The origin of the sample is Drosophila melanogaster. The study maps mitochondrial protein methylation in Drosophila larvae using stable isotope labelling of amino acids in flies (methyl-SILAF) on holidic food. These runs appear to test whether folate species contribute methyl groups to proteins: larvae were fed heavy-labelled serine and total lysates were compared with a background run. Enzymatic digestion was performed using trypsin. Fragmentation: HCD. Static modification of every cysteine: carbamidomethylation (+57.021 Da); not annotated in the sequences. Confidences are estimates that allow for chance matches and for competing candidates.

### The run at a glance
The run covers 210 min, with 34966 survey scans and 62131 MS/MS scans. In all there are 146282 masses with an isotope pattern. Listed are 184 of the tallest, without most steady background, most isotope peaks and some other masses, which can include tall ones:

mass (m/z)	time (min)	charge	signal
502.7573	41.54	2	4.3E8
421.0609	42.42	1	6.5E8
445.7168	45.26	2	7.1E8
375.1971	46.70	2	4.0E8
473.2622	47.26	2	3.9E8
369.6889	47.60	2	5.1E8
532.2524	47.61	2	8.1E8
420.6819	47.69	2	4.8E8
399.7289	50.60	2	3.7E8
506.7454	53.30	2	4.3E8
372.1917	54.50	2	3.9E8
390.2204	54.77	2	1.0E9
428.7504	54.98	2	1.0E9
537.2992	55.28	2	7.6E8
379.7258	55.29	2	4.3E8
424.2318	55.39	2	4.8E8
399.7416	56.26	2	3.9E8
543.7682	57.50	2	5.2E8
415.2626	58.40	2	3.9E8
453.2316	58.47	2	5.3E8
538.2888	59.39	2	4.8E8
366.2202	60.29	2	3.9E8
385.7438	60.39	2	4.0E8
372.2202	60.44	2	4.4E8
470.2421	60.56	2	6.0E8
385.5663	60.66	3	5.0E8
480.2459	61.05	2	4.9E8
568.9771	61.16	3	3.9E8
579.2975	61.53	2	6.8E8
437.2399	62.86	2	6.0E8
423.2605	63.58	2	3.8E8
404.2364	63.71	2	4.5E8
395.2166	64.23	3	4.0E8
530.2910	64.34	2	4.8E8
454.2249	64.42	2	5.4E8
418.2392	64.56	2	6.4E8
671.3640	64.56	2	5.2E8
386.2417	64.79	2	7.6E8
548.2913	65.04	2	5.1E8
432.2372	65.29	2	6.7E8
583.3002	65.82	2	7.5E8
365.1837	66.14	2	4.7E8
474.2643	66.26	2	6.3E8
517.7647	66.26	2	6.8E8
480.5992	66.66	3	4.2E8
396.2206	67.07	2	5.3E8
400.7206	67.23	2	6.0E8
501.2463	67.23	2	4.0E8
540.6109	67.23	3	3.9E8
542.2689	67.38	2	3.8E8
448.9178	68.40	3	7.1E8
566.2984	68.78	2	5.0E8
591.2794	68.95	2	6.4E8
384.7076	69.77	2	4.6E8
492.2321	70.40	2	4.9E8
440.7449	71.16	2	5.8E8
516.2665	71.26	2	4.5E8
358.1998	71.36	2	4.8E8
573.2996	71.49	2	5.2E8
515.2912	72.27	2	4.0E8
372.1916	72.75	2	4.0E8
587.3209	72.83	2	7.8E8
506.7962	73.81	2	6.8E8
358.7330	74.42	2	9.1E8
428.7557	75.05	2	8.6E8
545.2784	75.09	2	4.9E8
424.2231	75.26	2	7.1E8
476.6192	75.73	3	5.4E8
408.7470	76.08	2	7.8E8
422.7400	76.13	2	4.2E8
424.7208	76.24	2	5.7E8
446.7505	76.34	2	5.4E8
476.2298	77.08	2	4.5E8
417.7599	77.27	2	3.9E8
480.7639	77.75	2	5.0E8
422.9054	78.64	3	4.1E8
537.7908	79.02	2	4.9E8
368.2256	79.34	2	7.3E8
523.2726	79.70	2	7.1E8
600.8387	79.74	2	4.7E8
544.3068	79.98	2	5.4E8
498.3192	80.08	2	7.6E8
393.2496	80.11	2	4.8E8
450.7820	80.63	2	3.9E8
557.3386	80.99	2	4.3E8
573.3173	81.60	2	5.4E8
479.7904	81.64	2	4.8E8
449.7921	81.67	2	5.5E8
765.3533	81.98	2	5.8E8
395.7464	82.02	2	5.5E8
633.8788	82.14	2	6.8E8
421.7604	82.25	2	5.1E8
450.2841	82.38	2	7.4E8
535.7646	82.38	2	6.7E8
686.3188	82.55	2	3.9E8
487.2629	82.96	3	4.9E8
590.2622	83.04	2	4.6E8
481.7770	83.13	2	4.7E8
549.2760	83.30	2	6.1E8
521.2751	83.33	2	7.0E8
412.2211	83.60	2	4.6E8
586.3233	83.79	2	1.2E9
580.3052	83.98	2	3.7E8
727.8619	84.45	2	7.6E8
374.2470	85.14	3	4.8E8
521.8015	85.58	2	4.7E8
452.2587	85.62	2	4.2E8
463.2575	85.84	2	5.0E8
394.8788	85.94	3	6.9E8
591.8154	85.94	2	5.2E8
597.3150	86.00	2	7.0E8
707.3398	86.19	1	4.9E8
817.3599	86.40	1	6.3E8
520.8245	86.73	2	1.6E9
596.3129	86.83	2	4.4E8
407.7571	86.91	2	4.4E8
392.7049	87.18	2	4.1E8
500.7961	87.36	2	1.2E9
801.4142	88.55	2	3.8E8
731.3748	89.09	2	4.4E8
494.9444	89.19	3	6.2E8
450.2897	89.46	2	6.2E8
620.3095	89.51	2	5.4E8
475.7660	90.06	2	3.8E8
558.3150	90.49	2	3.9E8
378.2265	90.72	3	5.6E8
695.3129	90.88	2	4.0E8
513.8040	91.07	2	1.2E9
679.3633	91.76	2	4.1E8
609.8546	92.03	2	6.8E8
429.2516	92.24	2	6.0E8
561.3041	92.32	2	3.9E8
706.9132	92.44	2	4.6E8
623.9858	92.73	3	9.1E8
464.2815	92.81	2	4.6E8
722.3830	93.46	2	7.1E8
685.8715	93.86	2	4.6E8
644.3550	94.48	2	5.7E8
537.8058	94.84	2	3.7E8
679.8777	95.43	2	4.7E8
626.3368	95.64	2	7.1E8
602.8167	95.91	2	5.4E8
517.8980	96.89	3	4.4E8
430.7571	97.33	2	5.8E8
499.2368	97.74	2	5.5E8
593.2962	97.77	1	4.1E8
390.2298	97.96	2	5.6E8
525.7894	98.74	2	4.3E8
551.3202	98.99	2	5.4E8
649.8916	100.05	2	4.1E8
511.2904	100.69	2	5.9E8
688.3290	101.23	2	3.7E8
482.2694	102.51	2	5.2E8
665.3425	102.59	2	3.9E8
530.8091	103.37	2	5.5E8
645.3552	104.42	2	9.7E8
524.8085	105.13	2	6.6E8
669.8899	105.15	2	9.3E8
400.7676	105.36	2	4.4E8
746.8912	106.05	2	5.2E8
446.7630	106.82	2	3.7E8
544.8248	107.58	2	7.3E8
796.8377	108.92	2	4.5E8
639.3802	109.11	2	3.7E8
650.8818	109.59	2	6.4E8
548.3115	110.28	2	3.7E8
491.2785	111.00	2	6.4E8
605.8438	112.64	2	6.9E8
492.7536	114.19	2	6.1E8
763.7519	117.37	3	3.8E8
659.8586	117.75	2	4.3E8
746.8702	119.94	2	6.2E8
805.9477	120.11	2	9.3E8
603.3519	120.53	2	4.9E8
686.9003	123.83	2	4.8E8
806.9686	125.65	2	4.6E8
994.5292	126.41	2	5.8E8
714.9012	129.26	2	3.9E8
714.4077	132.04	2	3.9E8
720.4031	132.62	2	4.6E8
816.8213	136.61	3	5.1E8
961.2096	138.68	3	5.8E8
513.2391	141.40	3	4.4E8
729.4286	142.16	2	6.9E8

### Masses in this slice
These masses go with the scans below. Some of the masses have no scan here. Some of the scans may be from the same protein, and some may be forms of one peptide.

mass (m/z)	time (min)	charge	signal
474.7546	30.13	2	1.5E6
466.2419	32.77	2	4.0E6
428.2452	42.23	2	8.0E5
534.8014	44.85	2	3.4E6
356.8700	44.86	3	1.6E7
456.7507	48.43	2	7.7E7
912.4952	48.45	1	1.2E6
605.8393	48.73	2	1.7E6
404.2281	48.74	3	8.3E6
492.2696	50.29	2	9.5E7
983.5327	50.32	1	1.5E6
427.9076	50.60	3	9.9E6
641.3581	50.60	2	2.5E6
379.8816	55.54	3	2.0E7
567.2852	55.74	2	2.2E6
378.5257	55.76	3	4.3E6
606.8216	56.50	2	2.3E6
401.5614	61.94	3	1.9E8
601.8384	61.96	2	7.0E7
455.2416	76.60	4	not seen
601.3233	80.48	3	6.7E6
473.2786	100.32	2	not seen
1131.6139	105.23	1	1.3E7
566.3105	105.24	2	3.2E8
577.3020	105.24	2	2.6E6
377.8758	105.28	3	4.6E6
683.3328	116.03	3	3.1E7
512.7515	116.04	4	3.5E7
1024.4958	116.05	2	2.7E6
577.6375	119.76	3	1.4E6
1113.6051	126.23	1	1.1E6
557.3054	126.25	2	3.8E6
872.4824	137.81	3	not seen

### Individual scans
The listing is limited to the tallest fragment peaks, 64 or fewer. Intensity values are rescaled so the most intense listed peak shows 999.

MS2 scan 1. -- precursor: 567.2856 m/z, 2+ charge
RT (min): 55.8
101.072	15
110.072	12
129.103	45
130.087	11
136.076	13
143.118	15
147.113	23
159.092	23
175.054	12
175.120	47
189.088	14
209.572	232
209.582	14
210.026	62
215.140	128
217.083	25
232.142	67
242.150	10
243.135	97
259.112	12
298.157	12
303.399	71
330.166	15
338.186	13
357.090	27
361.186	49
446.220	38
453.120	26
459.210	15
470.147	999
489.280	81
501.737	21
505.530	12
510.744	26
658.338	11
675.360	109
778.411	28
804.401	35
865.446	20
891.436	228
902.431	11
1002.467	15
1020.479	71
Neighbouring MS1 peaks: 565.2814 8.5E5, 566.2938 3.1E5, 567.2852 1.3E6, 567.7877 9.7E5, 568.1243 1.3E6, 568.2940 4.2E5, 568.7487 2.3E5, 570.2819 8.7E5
Annotation:
- 175.120: y1+ +R
- 232.142: y2+ +G
- 361.186: y3+ +E
- 489.280: y4+ +K
- 675.360: y5+ +W
- 338.186: y5++
- 804.401: y6+ +E
- 891.436: y7+ +S
- 446.220: y7++
- 1020.479: y8+ +E
- 510.744: y8++
- 243.135: b2+ +IE
- 330.166: b3+ +S
- 459.210: b4+ +E
- 902.431: b7+ +WKE
- 658.338: y5-NH3+
- 1002.467: y8-H2O+
- 501.737: y8-H2O++
- 215.140: a2+
- 159.092: immonium W
Peptide matches:
  IESEWKEGR: 99%

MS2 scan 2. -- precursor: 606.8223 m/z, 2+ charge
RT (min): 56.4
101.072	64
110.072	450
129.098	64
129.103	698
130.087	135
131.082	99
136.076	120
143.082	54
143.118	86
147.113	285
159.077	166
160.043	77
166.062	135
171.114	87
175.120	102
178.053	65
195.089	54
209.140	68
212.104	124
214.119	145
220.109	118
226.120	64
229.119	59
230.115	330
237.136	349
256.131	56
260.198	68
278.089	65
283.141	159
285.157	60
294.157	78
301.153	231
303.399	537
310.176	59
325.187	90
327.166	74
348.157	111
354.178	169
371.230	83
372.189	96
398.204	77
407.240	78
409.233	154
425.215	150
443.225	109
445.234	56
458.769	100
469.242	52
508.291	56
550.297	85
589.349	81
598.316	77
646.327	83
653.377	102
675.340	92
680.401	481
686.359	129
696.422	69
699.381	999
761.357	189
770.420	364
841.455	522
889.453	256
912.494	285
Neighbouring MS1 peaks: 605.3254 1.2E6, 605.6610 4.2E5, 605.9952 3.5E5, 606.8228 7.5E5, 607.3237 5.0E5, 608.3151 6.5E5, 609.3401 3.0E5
Annotation:
- 175.120: y1+ +R
- 699.381: y7+
- 770.420: y8+ +A
- 841.455: y9+ +A
- 912.494: y10+ +A
- 159.077: b2+ +SA
- 230.115: b3+ +A
- 301.153: b4+ +A
- 372.189: b5+ +A
- 443.225: b6+ +A
- 212.104: b3-H2O+
- 283.141: b4-H2O+
- 354.178: b5-H2O+
- 425.215: b6-H2O+
- 131.082: a2+
- 214.119: AAA internal
- 226.120: APG internal
- 285.157: AAAA internal
Peptide matches:
  SAAAAAAPGGAIER: 99%

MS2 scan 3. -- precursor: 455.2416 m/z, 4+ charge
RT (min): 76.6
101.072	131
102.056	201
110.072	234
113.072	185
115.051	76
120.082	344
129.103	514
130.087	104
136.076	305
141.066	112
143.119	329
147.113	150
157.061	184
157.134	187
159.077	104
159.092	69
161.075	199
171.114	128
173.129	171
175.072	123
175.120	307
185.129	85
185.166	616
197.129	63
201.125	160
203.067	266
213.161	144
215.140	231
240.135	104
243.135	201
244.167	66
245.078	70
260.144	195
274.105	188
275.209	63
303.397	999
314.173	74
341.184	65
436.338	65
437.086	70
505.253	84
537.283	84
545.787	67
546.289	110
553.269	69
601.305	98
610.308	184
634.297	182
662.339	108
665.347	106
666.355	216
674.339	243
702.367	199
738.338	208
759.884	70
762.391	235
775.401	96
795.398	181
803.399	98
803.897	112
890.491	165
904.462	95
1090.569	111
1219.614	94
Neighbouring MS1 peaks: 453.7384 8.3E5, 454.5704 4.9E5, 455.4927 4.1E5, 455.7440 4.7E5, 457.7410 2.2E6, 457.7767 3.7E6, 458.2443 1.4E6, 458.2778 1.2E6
Annotation:
- 175.120: y1+ +R
- 505.253: y3+ +QW(ox)
- 634.297: y4+ +E
- 762.391: y5+ +K
- 890.491: y6+ +K
- 1090.569: y8+ +AE
- 545.787: y8++
- 1219.614: y9+ +E
- 610.308: y9++
- 702.367: y11++ +AI
- 759.884: y12++ +D
- 803.399: y13++ +S
- 213.161: b2+ +VL
- 601.305: y9-H2O++
- 185.166: a2+
- 274.105: SDA internal
- 314.173: AIE internal
- 101.072: immonium Q
- 102.056: immonium E
- 159.092: immonium W
- 803.897: y13++ iso1
Peptide matches:
  VLSDAIEAEKKEQW(ox)R: 75%

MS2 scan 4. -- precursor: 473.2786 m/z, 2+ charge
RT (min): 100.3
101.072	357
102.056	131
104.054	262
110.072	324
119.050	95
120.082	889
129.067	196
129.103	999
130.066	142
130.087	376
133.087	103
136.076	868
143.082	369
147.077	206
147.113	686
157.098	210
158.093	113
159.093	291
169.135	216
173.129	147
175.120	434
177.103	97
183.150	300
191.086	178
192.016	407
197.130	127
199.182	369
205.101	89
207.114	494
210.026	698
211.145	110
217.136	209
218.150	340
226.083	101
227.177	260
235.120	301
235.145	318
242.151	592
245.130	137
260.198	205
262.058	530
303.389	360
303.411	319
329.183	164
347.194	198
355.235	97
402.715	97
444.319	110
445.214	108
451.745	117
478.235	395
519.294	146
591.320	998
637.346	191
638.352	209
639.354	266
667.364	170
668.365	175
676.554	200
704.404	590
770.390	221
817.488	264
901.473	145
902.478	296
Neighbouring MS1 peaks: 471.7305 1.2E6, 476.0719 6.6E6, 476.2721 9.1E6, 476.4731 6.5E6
Annotation:
- 147.113: y1+ +K
- 218.150: y2+ +A
- 347.194: y3+ +E
- 478.235: y4+ +M
- 591.320: y5+ +L
- 704.404: y6+ +L
- 817.488: y7+ +L
- 129.067: b2+ +GA
- 242.151: b3+ +L
- 355.235: b4+ +L
- 129.103: y1-H2O+
- 130.087: y1-NH3+
- 329.183: y3-H2O+
- 101.072: a2+
- 445.214: LMEA internal
- 102.056: immonium E
- 104.054: immonium M
Peptide matches:
  GALLLMEAK: 99%

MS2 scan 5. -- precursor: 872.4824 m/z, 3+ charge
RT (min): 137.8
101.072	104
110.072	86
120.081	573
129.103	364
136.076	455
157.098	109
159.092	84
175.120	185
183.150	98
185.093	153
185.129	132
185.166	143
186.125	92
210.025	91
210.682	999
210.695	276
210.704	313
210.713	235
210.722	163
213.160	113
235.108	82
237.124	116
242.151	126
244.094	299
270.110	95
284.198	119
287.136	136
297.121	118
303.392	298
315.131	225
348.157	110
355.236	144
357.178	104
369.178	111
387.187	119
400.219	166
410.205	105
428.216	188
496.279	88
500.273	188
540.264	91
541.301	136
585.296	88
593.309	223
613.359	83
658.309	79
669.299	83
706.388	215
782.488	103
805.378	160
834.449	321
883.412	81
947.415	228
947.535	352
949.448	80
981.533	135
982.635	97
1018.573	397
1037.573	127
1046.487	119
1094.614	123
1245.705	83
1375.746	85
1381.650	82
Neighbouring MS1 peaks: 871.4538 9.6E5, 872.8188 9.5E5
Annotation:
- 175.120: y1+ +R
- 593.309: y5+
- 706.388: y6+ +L
- 834.449: y7+ +Q
- 947.535: y8+ +L
- 1018.573: y9+ +A
- 1245.705: y11+ +NI
- 981.533: y17++
- 1094.614: y19++ +LL
- 244.094: b3+ +ADG
- 315.131: b4+ +A
- 428.216: b5+ +L
- 541.301: b6+ +L
- 297.121: b4-H2O+
- 410.205: b5-H2O+
- 287.136: a4+
- 400.219: a5+
- 242.151: GAL internal
- 355.236: LQL internal
- 357.178: ENI internal
- 101.072: immonium Q
- 120.081: immonium F
Peptide matches:
  ADGALLLMEAKKENIALQLEAAFR: 99%

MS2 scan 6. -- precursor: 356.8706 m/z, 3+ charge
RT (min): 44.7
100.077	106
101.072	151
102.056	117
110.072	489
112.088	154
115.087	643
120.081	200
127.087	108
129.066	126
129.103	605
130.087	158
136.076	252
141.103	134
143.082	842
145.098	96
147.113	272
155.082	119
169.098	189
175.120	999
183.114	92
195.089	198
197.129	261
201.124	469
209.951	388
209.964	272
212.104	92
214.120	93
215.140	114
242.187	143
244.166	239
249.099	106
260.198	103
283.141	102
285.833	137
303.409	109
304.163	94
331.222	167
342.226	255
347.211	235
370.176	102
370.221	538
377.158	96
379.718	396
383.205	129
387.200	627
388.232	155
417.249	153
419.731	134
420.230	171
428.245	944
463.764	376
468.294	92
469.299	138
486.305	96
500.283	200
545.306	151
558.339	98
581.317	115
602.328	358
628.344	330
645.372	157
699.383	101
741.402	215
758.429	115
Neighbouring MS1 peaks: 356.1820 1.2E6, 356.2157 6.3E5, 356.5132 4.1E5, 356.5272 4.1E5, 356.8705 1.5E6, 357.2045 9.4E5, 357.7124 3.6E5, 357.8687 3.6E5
Annotation:
- 175.120: y1+ +R
- 331.222: y2+ +R
- 758.429: y7+
- 379.718: y7++
- 428.245: y8++ +P
- 285.833: y8+++
- 463.764: y9++ +A
- 143.082: b2+ +AA
- 214.120: b3+ +A
- 741.402: y7-NH3+
- 419.731: y8-NH3++
- 115.087: a2+
- 212.104: PGG internal
- 283.141: APGG internal
- 102.056: immonium E
- 112.088: immonium R-NH3
Peptide matches:
  AAAPGGAIERR: 99%

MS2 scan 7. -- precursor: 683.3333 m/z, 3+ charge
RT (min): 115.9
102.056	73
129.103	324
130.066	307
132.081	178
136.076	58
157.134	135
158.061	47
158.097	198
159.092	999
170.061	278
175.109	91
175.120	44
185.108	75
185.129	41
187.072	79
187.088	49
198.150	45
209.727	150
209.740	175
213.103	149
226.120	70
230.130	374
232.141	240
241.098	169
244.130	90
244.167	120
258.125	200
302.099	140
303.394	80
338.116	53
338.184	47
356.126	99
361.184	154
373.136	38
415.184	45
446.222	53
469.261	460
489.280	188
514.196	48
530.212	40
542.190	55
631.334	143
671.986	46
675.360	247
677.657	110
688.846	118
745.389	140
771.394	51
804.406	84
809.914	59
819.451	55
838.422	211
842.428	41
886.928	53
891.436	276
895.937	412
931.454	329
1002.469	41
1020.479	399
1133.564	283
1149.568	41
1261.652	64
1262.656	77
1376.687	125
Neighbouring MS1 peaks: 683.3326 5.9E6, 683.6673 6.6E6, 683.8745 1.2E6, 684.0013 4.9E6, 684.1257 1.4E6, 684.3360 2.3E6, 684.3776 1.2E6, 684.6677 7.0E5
Against scan 1, this peptide measures about 914.42 Da heavier. Shared peaks include that scan's y3+, y4+, y5+, y5++, y6+, y7+, y7++ and y8+.
Annotation:
- 175.120: y1+ +R
- 232.141: y2+ +G
- 361.184: y3+ +E
- 489.280: y4+ +K
- 675.360: y5+ +W
- 338.184: y5++
- 804.406: y6+ +E
- 891.436: y7+ +S
- 446.222: y7++
- 1020.479: y8+ +E
- 1133.564: y9+ +I
- 1261.652: y10+ +K
- 631.334: y10++
- 1376.687: y11+ +D
- 688.846: y11++
- 745.389: y12++ +I
- 809.914: y13++ +E
- 838.422: y14++ +G
- 895.937: y15++ +D
- 931.454: y16++ +A
- 258.125: b2+ +WA
- 1002.469: y8-H2O+
- 886.928: y15-H2O++
- 230.130: a2+
- 677.657: precursor-NH3+++
- 187.072: AD internal
- 244.130: DK internal
- 302.099: DGE internal
- 373.136: ADGE internal
- 415.184: DGEI internal
- 102.056: immonium E
- 159.092: immonium W
- 1262.656: y10+ iso1
Peptide matches:
  WADGEIDKIESEWKEGR: 99%

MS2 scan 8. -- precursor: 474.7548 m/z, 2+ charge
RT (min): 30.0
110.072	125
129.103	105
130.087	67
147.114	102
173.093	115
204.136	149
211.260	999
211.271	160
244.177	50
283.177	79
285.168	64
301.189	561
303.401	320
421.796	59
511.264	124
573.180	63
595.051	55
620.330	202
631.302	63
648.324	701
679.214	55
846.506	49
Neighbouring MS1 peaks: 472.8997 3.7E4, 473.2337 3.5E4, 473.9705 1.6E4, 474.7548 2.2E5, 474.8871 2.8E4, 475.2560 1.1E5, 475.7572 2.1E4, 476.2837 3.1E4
Annotation:
- 147.114: y1+ +K
- 204.136: y2+ +G
- 301.189: y3+ +P
- 285.168: b2+ +QR
- 511.264: b4+ +PE
- 648.324: b5+ +H
- 129.103: y1-H2O+
- 130.087: y1-NH3+
- 283.177: y3-H2O+
- 631.302: b5-NH3+
- 620.330: a5+
- 110.072: immonium H
Peptide matches:
  QRPEHPGK: 99%

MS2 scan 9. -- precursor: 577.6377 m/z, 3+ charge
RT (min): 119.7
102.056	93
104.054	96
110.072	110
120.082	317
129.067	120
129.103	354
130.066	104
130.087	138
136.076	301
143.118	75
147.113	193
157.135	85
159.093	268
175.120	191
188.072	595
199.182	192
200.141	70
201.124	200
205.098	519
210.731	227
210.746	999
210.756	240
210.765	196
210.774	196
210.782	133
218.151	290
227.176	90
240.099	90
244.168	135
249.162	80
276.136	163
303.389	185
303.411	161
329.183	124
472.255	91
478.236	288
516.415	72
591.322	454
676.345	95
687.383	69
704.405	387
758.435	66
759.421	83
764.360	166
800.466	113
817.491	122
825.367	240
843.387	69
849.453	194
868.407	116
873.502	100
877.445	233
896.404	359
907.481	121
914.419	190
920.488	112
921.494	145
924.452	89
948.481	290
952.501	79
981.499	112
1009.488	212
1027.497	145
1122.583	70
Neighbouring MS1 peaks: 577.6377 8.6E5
Compared with scan 4, this peptide measures about 785.35 Da heavier. Recurring here: scan 4's y1+, y2+, y4+, y5+, y6+ and y7+. Shifted by that mass: scan 4's b2+ to 914.419 (b8+ here), b3+ to 1027.497 (b9+ here).
Annotation:
- 147.113: y1+ +K
- 218.151: y2+ +A
- 478.236: y4+ +ME
- 591.322: y5+ +L
- 704.405: y6+ +L
- 817.491: y7+ +L
- 843.387: b7+
- 914.419: b8+ +A
- 1027.497: b9+ +L
- 129.103: y1-H2O+
- 130.087: y1-NH3+
- 200.141: y2-H2O+
- 201.124: y2-NH3+
- 329.183: y3-H2O+
- 687.383: y6-NH3+
- 800.466: y7-NH3+
- 240.099: b2-H2O+
- 825.367: b7-H2O+
- 896.404: b8-H2O+
- 1009.488: b9-H2O+
- 1122.583: b10-H2O+
- 102.056: a1+
- 104.054: immonium M
- 159.093: immonium W
Peptide matches:
  EQWRADGALLLMEAK: 99%

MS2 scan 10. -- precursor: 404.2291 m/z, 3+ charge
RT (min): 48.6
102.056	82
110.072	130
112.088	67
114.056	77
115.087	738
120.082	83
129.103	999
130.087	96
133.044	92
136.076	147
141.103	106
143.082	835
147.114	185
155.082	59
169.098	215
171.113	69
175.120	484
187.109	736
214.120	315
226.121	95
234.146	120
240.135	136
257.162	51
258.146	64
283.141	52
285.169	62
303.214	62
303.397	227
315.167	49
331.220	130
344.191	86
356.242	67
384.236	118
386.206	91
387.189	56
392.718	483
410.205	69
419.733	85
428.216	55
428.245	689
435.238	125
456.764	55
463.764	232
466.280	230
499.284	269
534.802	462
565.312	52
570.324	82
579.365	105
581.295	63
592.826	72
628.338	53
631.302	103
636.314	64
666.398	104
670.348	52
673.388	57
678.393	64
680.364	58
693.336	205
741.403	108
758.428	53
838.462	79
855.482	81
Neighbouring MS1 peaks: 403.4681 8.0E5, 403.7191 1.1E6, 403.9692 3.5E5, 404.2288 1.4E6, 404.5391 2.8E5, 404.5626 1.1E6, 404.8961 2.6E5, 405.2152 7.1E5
Against scan 6, this peptide measures about 142.08 Da heavier. The peaks in common include that scan's b2+, b3+, y1+, y2+, y7+, y8++ and y9++.
Annotation:
- 175.120: y1+ +R
- 331.220: y2+ +R
- 758.428: y7+
- 855.482: y8+ +P
- 428.245: y8++
- 463.764: y9++ +A
- 499.284: y10++ +A
- 534.802: y11++ +A
- 570.324: y12++ +A
- 143.082: b2+ +AA
- 214.120: b3+ +A
- 741.403: y7-NH3+
- 838.462: y8-NH3+
- 419.733: y8-NH3++
- 435.238: b6-H2O+
- 115.087: a2+
- 141.103: AP-CO internal
- 155.082: PG internal
- 169.098: AP internal
- 226.121: APG internal
- 240.135: AAP internal
- 283.141: APGG internal
- 102.056: immonium E
- 112.088: immonium R-NH3
Peptide matches:
  AAAAAPGGAIERR: 99%

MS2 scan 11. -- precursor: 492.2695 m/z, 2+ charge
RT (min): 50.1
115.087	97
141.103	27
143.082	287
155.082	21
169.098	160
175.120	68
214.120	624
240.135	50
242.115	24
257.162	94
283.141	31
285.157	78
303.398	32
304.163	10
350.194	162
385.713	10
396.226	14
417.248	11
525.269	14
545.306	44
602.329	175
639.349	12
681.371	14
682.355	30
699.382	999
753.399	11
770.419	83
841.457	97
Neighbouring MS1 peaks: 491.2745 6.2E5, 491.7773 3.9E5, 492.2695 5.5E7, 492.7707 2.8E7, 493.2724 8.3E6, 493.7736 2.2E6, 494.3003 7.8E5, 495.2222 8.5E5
Compared with scan 10, the neutral mass is about 227.14 Da lighter. Recurring here: that scan's b2+, b3+ and y1+. Moved by the same mass, divided by the ion's charge: scan 10's y9++ to 350.194 (y7++ here), y10++ to 385.713 (y8++ here).
Annotation:
- 175.120: y1+ +R
- 304.163: y2+ +E
- 417.248: y3+ +I
- 545.306: y5+ +GA
- 602.329: y6+ +G
- 699.382: y7+ +P
- 350.194: y7++
- 770.419: y8+ +A
- 385.713: y8++
- 841.457: y9+ +A
- 143.082: b2+ +AA
- 214.120: b3+ +A
- 285.157: b4+ +A
- 681.371: y7-H2O+
- 682.355: y7-NH3+
- 753.399: y8-NH3+
- 115.087: a2+
- 257.162: a4+
- 141.103: AP-CO internal
- 155.082: PG internal
- 169.098: AP internal
- 240.135: AAP internal
- 283.141: APGG internal
- 396.226: PGGAI internal
- 525.269: PGGAIE internal
Peptide matches:
  AAAAPGGAIER: 99%

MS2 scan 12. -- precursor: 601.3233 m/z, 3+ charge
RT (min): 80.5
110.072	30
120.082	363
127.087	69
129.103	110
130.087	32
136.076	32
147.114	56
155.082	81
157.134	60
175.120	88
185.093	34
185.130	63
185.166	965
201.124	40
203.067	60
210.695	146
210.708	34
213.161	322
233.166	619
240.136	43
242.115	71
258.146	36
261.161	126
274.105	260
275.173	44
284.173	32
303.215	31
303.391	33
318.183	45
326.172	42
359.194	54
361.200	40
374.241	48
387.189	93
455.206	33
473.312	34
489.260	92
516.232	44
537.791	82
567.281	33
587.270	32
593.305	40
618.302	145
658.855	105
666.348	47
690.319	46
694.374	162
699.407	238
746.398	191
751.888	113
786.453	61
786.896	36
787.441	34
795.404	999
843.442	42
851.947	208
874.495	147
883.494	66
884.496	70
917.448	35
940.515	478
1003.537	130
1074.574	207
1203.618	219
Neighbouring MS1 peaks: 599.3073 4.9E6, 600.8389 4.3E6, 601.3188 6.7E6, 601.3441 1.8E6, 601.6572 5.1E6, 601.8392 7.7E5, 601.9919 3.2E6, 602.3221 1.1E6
Annotation:
- 175.120: y1+ +R
- 361.200: y2+ +W
- 489.260: y3+ +Q
- 618.302: y4+ +E
- 746.398: y5+ +K
- 874.495: y6+ +K
- 1003.537: y7+ +E
- 1074.574: y8+ +A
- 537.791: y8++
- 1203.618: y9+ +E
- 658.855: y10++ +I
- 694.374: y11++ +A
- 751.888: y12++ +D
- 795.404: y13++ +S
- 851.947: y14++ +L
- 213.161: b2+ +VL
- 593.305: y9-H2O++
- 786.896: y13-NH3++
- 185.166: a2+
- 157.134: AI-CO internal
- 185.130: AI internal
- 201.124: LS internal
- 203.067: SD internal
- 240.136: EK-H2O internal
- 258.146: EK internal
- 274.105: SDA internal
- 387.189: LSDA internal
Peptide matches:
  VLSDAIEAEKKEQWR: 99%
Apparently also in the isolation window: FIGPSPEVVQK (2+), giving y1+ 147.114, b2+ 261.161, y2+ 275.173, b3+ 318.183, y3+ 374.241, y4+ 473.312, y6+ 699.407, y8+ 883.494, y9+ 940.515

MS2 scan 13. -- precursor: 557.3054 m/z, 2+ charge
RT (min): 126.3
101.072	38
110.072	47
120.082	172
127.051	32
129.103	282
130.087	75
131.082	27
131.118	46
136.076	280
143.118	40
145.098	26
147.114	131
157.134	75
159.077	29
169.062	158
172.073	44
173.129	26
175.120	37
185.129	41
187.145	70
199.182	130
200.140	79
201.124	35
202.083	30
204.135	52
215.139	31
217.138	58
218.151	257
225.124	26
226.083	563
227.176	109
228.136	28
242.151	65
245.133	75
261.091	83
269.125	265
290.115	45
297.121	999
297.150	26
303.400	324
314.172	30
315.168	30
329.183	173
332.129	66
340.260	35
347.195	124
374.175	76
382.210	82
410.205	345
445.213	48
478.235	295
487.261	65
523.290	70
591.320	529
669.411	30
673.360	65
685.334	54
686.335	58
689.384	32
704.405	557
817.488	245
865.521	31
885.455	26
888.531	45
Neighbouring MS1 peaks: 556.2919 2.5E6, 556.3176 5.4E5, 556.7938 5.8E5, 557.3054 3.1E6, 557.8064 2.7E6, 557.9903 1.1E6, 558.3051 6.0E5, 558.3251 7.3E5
Compared with scan 4, the neutral mass is about 168.05 Da heavier. Shared peaks include that scan's y1+, y2+, y3+, y4+, y5+, y6+ and y7+. Moved by the same mass: scan 4's b2+ to 297.121 (b4+ here), b3+ to 410.205 (b5+ here), b4+ to 523.290 (b6+ here).
Annotation:
- 147.114: y1+ +K
- 218.151: y2+ +A
- 347.195: y3+ +E
- 478.235: y4+ +M
- 591.320: y5+ +L
- 704.405: y6+ +L
- 817.488: y7+ +L
- 888.531: y8+ +A
- 169.062: b2+ +AD(-h2o)
- 226.083: b3+ +G
- 297.121: b4+ +A
- 410.205: b5+ +L
- 523.290: b6+ +L
- 129.103: y1-H2O+
- 130.087: y1-NH3+
- 200.140: y2-H2O+
- 201.124: y2-NH3+
- 329.183: y3-H2O+
- 269.125: a4+
- 382.210: a5+
- 157.134: AL-CO internal
- 185.129: AL internal
- 199.182: LL-CO internal
- 217.138: LM-CO internal
- 227.176: LL internal
- 242.151: GAL internal
- 245.133: LM internal
- 261.091: ME internal
- 332.129: MEA internal
- 340.260: LLL internal
- 374.175: LME internal
- 445.213: LMEA internal
- 487.261: LLME internal
Peptide matches:
  AD(-h2o)GALLLMEAK: 90%

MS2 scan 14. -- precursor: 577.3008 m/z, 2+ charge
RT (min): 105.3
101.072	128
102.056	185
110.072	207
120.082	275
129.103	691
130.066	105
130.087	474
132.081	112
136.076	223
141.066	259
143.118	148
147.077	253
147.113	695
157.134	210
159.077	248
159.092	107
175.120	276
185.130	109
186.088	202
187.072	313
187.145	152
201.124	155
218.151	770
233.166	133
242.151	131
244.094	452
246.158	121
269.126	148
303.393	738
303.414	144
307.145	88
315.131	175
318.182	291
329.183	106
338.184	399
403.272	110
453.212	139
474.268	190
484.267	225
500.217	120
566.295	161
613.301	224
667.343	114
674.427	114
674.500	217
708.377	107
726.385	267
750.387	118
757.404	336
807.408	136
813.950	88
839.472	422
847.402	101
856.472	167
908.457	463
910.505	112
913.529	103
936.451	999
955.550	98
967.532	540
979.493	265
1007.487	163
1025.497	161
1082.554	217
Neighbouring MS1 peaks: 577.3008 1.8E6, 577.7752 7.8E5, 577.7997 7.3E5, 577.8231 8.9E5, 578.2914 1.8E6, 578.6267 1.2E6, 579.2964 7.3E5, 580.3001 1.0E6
Annotation:
- 147.113: y1+ +K
- 218.151: y2+ +A
- 500.217: y4+ +ME(na)
- 613.301: y5+ +L
- 726.385: y6+ +L
- 839.472: y7+ +L
- 910.505: y8+ +A
- 967.532: y9+ +G
- 484.267: y9++
- 1082.554: y10+ +D
- 187.072: b2+ +AD
- 244.094: b3+ +G
- 315.131: b4+ +A
- 936.451: b9+
- 1007.487: b10+ +A
- 129.103: y1-H2O+
- 130.087: y1-NH3+
- 201.124: y2-NH3+
- 708.377: y6-H2O+
- 159.077: a2+
- 908.457: a9+
- 979.493: a10+
- 157.134: AL-CO internal
- 185.130: AL internal
- 242.151: GAL internal
Peptide matches:
  ADGALLLMEAK with a sodium ion in place of a proton (+21.982 Da) (unlocalised): 90%

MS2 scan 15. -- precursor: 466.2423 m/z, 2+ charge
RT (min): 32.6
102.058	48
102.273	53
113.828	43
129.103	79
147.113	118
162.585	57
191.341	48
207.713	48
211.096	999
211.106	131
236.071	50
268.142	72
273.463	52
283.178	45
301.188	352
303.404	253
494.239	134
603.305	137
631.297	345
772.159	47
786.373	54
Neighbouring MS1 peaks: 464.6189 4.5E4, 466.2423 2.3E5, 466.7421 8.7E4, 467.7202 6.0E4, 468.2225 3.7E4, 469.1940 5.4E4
Relative to scan 8, the neutral mass is about 17.02 Da lighter. Shared peaks include that scan's y1+ and y3+. Moved by the same mass: that scan's b2+ to 268.142, b4+ to 494.239, b5+ to 631.297.
Annotation:
- 147.113: y1+ +K
- 301.188: y3+ +PG
- 268.142: b2+ +(pyro)-QR
- 494.239: b4+ +PE
- 631.297: b5+ +H
- 129.103: y1-H2O+
- 283.178: y3-H2O+
- 603.305: a5+
Peptide matches:
  (pyro)-QRPEHPGK: 99%

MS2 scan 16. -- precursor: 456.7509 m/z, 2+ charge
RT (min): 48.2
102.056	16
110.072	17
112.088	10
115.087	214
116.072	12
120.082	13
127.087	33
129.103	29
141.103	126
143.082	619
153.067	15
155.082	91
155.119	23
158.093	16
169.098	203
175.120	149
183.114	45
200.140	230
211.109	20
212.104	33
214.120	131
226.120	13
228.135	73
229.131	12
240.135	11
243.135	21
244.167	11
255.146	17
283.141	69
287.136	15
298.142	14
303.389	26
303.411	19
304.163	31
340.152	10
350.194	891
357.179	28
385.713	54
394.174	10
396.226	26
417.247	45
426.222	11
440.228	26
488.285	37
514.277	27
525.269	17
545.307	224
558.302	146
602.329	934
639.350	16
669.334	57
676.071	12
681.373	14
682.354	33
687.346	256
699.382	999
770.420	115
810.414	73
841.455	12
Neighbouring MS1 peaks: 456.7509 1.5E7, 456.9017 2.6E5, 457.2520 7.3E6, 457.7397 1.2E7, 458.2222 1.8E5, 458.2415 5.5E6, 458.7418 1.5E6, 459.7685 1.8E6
Compared with scan 11, the neutral mass is about 71.04 Da lighter. Recurring here: that scan's y3+, y5+, y6+, y7+, y7++, y8+, y8++ and y9+.
Annotation:
- 175.120: y1+ +R
- 304.163: y2+ +E
- 417.247: y3+ +I
- 488.285: y4+ +A
- 545.307: y5+ +G
- 602.329: y6+ +G
- 699.382: y7+ +P
- 350.194: y7++
- 770.420: y8+ +A
- 385.713: y8++
- 841.455: y9+ +A
- 143.082: b2+ +AA
- 214.120: b3+ +A
- 158.093: y1-NH3+
- 287.136: y2-NH3+
- 681.373: y7-H2O+
- 682.354: y7-NH3+
- 115.087: a2+
- 127.087: PG-CO internal
- 141.103: AP-CO internal
- 155.082: PG internal
- 169.098: AP internal
- 212.104: PGG internal
- 226.120: APG internal
- 240.135: AAP internal
- 243.135: IE internal
- 283.141: APGG internal
- 396.226: PGGAI internal
- 525.269: PGGAIE internal
- 102.056: immonium E
- 112.088: immonium R-NH3
Peptide matches:
  AAAPGGAIER: 99%

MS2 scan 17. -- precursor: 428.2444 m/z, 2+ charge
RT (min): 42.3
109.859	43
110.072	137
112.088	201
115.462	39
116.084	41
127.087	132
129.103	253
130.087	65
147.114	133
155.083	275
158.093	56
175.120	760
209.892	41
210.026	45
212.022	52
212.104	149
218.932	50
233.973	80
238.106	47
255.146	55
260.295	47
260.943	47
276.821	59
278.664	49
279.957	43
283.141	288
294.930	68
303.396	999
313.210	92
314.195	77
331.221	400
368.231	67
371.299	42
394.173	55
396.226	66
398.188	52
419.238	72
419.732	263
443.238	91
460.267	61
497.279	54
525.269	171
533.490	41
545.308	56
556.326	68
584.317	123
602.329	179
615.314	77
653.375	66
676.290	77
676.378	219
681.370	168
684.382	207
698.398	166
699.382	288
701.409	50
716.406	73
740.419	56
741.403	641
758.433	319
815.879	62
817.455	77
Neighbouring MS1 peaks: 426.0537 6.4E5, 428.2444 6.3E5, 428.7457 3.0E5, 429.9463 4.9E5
Against scan 6, this peptide measures about 213.12 Da lighter. The peaks in common include scan 6's y1+, y2+ and y7+.
Annotation:
- 175.120: y1+ +R
- 331.221: y2+ +R
- 460.267: y3+ +E
- 701.409: y6+ +GAI
- 758.433: y7+ +G
- 155.083: b2+ +PG
- 212.104: b3+ +G
- 283.141: b4+ +A
- 396.226: b5+ +I
- 525.269: b6+ +E
- 681.370: b7+ +R
- 158.093: y1-NH3+
- 313.210: y2-H2O+
- 314.195: y2-NH3+
- 443.238: y3-NH3+
- 556.326: y4-NH3+
- 278.664: y4-NH3++
- 684.382: y6-NH3+
- 740.419: y7-H2O+
- 741.403: y7-NH3+
- 127.087: a2+
- 255.146: a4+
- 368.231: a5+
- 653.375: a7+
- 419.238: precursor-H2O++
- 419.732: precursor-NH3++
- 112.088: immonium R-NH3
Peptide matches:
  PGGAIERR: 99%

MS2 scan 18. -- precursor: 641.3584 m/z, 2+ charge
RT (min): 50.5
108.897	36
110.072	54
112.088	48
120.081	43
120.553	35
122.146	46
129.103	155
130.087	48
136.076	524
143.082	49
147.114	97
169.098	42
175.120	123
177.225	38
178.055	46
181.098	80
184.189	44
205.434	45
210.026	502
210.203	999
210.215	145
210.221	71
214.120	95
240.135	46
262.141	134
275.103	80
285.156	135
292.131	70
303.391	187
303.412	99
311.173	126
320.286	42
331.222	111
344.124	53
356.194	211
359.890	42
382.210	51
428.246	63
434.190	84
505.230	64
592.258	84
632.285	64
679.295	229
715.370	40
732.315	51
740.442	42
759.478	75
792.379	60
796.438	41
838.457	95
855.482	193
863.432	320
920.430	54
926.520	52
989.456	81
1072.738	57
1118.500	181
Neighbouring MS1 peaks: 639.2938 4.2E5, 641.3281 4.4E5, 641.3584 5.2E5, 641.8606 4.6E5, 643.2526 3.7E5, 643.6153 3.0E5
Against scan 10, the neutral mass is about 71.04 Da heavier. Shared peaks include scan 10's b2+, b3+, y1+, y2+, y8+ and y8++.
Annotation:
- 175.120: y1+ +R
- 331.222: y2+ +R
- 855.482: y8+
- 428.246: y8++
- 926.520: y9+ +A
- 143.082: b2+ +AA
- 214.120: b3+ +A
- 285.156: b4+ +A
- 356.194: b5+ +A
- 838.457: y8-NH3+
- 112.088: immonium R-NH3
Peptide matches:
  AAAAAAPGGAIERR: 99%

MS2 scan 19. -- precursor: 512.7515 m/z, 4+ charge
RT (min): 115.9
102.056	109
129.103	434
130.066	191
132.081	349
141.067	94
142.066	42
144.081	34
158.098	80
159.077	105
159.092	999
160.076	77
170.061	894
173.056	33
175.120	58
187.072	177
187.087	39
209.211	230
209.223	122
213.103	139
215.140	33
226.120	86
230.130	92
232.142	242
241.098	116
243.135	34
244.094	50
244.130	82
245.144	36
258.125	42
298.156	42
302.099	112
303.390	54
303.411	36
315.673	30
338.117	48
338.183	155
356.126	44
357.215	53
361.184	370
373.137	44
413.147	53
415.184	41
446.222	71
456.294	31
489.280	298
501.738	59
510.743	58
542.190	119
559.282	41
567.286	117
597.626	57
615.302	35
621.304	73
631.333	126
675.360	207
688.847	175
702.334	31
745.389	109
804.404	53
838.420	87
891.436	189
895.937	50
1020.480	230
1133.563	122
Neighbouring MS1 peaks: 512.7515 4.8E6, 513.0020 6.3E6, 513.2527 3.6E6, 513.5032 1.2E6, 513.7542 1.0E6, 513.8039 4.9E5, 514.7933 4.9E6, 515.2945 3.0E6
Same neutral mass as scan 7, at another charge and at about the same time. Recurring here: scan 7's y7++, y8+, y9+, y10++, y11++, y12++, y14++ and y15++.
Annotation:
- 175.120: y1+ +R
- 232.142: y2+ +G
- 361.184: y3+ +E
- 489.280: y4+ +K
- 245.144: y4++
- 675.360: y5+ +W
- 338.183: y5++
- 804.404: y6+ +E
- 891.436: y7+ +S
- 446.222: y7++
- 1020.480: y8+ +E
- 510.743: y8++
- 1133.563: y9+ +I
- 567.286: y9++
- 631.333: y10++ +K
- 688.847: y11++ +D
- 745.389: y12++ +I
- 838.420: y14++ +GE
- 559.282: y14+++
- 895.937: y15++ +D
- 597.626: y15+++
- 621.304: y16+++ +A
- 258.125: b2+ +WA
- 501.738: y8-H2O++
- 230.130: a2+
- 159.077: AD-CO internal
- 173.056: DG internal
- 187.072: AD internal
- 215.140: EI-CO internal
- 243.135: EI internal
- 244.094: ADG internal
- 244.130: DK internal
- 302.099: DGE internal
- 357.215: IDK internal
- 373.137: ADGE internal
- 415.184: DGEI internal
- 102.056: immonium E
- 159.092: immonium W
Peptide matches:
  WADGEIDKIESEWKEGR: 99%

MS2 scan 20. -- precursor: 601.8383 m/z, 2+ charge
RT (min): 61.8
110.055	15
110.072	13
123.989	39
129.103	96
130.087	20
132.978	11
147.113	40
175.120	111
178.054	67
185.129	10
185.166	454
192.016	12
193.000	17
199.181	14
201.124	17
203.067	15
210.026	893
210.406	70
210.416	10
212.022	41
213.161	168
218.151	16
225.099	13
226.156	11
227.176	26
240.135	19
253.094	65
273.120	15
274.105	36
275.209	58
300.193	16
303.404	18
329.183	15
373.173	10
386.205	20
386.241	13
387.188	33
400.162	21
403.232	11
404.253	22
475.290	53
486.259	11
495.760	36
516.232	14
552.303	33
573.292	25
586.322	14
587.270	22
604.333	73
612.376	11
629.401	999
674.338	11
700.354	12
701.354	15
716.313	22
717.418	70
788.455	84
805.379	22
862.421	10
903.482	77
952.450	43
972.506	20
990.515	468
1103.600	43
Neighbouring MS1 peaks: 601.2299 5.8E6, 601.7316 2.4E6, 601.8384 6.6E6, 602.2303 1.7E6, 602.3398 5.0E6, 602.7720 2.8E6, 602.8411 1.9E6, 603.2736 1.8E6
Relative to scan 12, this peptide measures about 599.29 Da lighter. Shared peaks include that scan's b2+. Shifted by that mass: that scan's y5+ to 147.113 (y1+ here), y6+ to 275.209 (y2+ here), y7+ to 404.253 (y3+ here), y8+ to 475.290 (y4+ here), y9+ to 604.333 (y5+ here).
Annotation:
- 147.113: y1+ +K
- 275.209: y2+ +K
- 404.253: y3+ +E
- 475.290: y4+ +A
- 604.333: y5+ +E
- 717.418: y6+ +I
- 788.455: y7+ +A
- 903.482: y8+ +D
- 990.515: y9+ +S
- 495.760: y9++
- 1103.600: y10+ +L
- 552.303: y10++
- 213.161: b2+ +VL
- 300.193: b3+ +S
- 486.259: b5+ +DA
- 129.103: y1-H2O+
- 130.087: y1-NH3+
- 386.241: y3-H2O+
- 586.322: y5-H2O+
- 972.506: y9-H2O+
- 185.166: a2+
- 274.105: SDA internal
- 329.183: AEK internal
- 387.188: LSDA internal
Peptide matches:
  VLSDAIEAEKK: 99%

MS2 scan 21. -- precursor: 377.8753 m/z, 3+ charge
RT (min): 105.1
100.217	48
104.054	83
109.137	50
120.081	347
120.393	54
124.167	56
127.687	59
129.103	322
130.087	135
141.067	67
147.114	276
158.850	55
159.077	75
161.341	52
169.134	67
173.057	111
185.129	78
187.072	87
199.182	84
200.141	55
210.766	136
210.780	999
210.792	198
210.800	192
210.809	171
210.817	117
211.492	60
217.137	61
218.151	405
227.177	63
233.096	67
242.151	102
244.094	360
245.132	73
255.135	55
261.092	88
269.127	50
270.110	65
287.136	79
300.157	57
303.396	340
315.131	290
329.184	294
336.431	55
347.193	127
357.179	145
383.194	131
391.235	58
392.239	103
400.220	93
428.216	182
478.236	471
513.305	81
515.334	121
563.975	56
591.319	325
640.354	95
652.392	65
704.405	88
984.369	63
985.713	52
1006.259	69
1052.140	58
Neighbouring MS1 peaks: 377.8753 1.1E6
Against scan 13, this peptide measures about 18.01 Da heavier. The peaks in common include that scan's y1+, y2+, y3+, y4+, y5+ and y6+. Moved by the same mass: that scan's b2+ to 187.072, b3+ to 244.094, b4+ to 315.131, b5+ to 428.216.
Annotation:
- 147.114: y1+ +K
- 218.151: y2+ +A
- 347.193: y3+ +E
- 478.236: y4+ +M
- 591.319: y5+ +L
- 704.405: y6+ +L
- 187.072: b2+ +AD
- 244.094: b3+ +G
- 315.131: b4+ +A
- 428.216: b5+ +L
- 129.103: y1-H2O+
- 130.087: y1-NH3+
- 200.141: y2-H2O+
- 329.184: y3-H2O+
- 159.077: a2+
- 287.136: a4+
- 400.220: a5+
- 242.151: GAL internal
- 357.179: DGAL internal
- 104.054: immonium M
Peptide matches:
  ADGALLLMEAK: 99%

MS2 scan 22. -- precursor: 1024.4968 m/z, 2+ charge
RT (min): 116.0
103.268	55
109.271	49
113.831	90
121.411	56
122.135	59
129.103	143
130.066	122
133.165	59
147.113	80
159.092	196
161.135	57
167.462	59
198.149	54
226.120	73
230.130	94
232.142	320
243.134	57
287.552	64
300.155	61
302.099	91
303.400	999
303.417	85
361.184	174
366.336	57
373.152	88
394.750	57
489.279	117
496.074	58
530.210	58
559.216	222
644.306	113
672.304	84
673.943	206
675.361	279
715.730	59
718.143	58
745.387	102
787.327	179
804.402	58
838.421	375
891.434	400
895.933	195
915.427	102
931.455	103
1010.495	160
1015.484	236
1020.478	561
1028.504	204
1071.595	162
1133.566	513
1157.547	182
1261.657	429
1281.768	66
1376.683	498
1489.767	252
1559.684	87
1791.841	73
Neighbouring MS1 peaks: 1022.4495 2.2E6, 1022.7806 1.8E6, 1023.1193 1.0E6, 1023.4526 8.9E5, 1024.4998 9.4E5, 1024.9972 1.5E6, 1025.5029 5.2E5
Same neutral mass as scan 7, at another charge and at about the same time. The peaks in common include that scan's y8+, y9+, y10+, y11+, y12++, y14++, y15++ and y16++.
Annotation:
- 232.142: y2+ +GR
- 361.184: y3+ +E
- 489.279: y4+ +K
- 675.361: y5+ +W
- 804.402: y6+ +E
- 891.434: y7+ +S
- 1020.478: y8+ +E
- 1133.566: y9+ +I
- 1261.657: y10+ +K
- 1376.683: y11+ +D
- 1489.767: y12+ +I
- 745.387: y12++
- 838.421: y14++ +GE
- 895.933: y15++ +D
- 931.455: y16++ +A
- 373.152: b3+ +WAD
- 559.216: b5+ +GE
- 672.304: b6+ +I
- 787.327: b7+ +D
- 915.427: b8+ +K
- 1028.504: b9+ +I
- 1157.547: b10+ +E
- 1010.495: b9-H2O+
- 230.130: a2+
- 644.306: a6+
- 1015.484: precursor-H2O++
- 243.134: EI internal
- 300.155: GEI internal
- 302.099: DGE internal
- 159.092: immonium W
Peptide matches:
  WADGEIDKIESEWKEGR: 99%

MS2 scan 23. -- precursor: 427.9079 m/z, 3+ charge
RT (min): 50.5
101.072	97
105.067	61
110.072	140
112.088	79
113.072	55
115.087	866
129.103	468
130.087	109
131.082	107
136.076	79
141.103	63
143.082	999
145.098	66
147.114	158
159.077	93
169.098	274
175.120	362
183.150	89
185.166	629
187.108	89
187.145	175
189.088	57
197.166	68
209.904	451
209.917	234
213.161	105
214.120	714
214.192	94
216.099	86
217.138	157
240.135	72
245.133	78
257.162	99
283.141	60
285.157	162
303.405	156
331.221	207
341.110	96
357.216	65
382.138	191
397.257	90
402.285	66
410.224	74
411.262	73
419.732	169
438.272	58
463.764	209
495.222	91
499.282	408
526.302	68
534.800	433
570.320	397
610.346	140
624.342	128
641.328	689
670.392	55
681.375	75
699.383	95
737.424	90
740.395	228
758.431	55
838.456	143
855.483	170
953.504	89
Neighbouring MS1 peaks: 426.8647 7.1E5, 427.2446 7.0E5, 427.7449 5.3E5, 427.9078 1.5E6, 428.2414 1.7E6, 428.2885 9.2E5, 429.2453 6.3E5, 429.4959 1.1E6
The same neutral mass as scan 18, at another charge and at about the same time. The peaks in common include scan 18's b2+, b3+, b4+, y1+, y2+ and y8+.
Annotation:
- 175.120: y1+ +R
- 331.221: y2+ +R
- 758.431: y7+
- 855.483: y8+ +P
- 463.764: y9++ +A
- 499.282: y10++ +A
- 534.800: y11++ +A
- 570.320: y12++ +A
- 143.082: b2+ +AA
- 214.120: b3+ +A
- 285.157: b4+ +A
- 838.456: y8-NH3+
- 419.732: y8-NH3++
- 115.087: a2+
- 257.162: a4+
- 141.103: AP-CO internal
- 169.098: AP internal
- 240.135: AAP internal
- 283.141: APGG internal
- 112.088: immonium R-NH3
Peptide matches:
  AAAAAAPGGAIERR: 99%

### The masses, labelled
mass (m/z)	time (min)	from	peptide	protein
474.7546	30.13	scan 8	QRPEHPGK	ATPsynB
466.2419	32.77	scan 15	(pyro)-QRPEHPGK	ATPsynB
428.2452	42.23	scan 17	PGGAIERR	ATPsynB
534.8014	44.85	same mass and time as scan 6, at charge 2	AAAPGGAIERR	ATPsynB
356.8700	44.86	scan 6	AAAPGGAIERR	ATPsynB
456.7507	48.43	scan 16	AAAPGGAIER	ATPsynB
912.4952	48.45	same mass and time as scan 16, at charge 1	AAAPGGAIER	ATPsynB
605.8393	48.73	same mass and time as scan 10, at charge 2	AAAAAPGGAIERR	ATPsynB
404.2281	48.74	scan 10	AAAAAPGGAIERR	ATPsynB
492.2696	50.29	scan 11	AAAAPGGAIER	ATPsynB
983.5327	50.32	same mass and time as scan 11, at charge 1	AAAAPGGAIER	ATPsynB
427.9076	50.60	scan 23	AAAAAAPGGAIERR	ATPsynB
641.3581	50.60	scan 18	AAAAAAPGGAIERR	ATPsynB
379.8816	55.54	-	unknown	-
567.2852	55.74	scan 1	IESEWKEGR	ATPsynB
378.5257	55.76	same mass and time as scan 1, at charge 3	IESEWKEGR	ATPsynB
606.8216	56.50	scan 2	SAAAAAAPGGAIER	ATPsynB
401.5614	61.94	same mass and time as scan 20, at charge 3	VLSDAIEAEKK	ATPsynB
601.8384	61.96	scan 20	VLSDAIEAEKK	ATPsynB
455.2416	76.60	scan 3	VLSDAIEAEKKEQW(ox)R (uncertain)	ATPsynB, if the peptide is right
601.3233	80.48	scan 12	VLSDAIEAEKKEQWR	ATPsynB
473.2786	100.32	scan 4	GALLLMEAK	ATPsynB
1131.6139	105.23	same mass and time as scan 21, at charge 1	ADGALLLMEAK	ATPsynB
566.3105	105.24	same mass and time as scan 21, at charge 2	ADGALLLMEAK	ATPsynB
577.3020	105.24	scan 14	ADGALLLMEAK plus a sodium ion in place of a proton (+21.982 Da), site not determined	ATPsynB
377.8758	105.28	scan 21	ADGALLLMEAK	ATPsynB
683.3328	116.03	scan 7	WADGEIDKIESEWKEGR	ATPsynB
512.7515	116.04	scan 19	WADGEIDKIESEWKEGR	ATPsynB
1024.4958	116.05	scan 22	WADGEIDKIESEWKEGR	ATPsynB
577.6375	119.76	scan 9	EQWRADGALLLMEAK	ATPsynB
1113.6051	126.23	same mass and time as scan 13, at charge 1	AD(-h2o)GALLLMEAK	ATPsynB
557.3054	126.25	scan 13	AD(-h2o)GALLLMEAK	ATPsynB
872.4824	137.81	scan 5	ADGALLLMEAKKENIALQLEAAFR	ATPsynB

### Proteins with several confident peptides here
- Scans 1, 2, 4, 5, 6, 7, 8, 9, 10, 11, 12, 13, 14, 15, 16, 17, 18, 19, 20, 21, 22 and 23: 16 peptides of ATP synthase subunit b, mitochondrial (ATPsynB, Q94516). These scans cover residues 21-43, 113-129 and 135-173 of its 243 residues. Scan 3 may belong here too.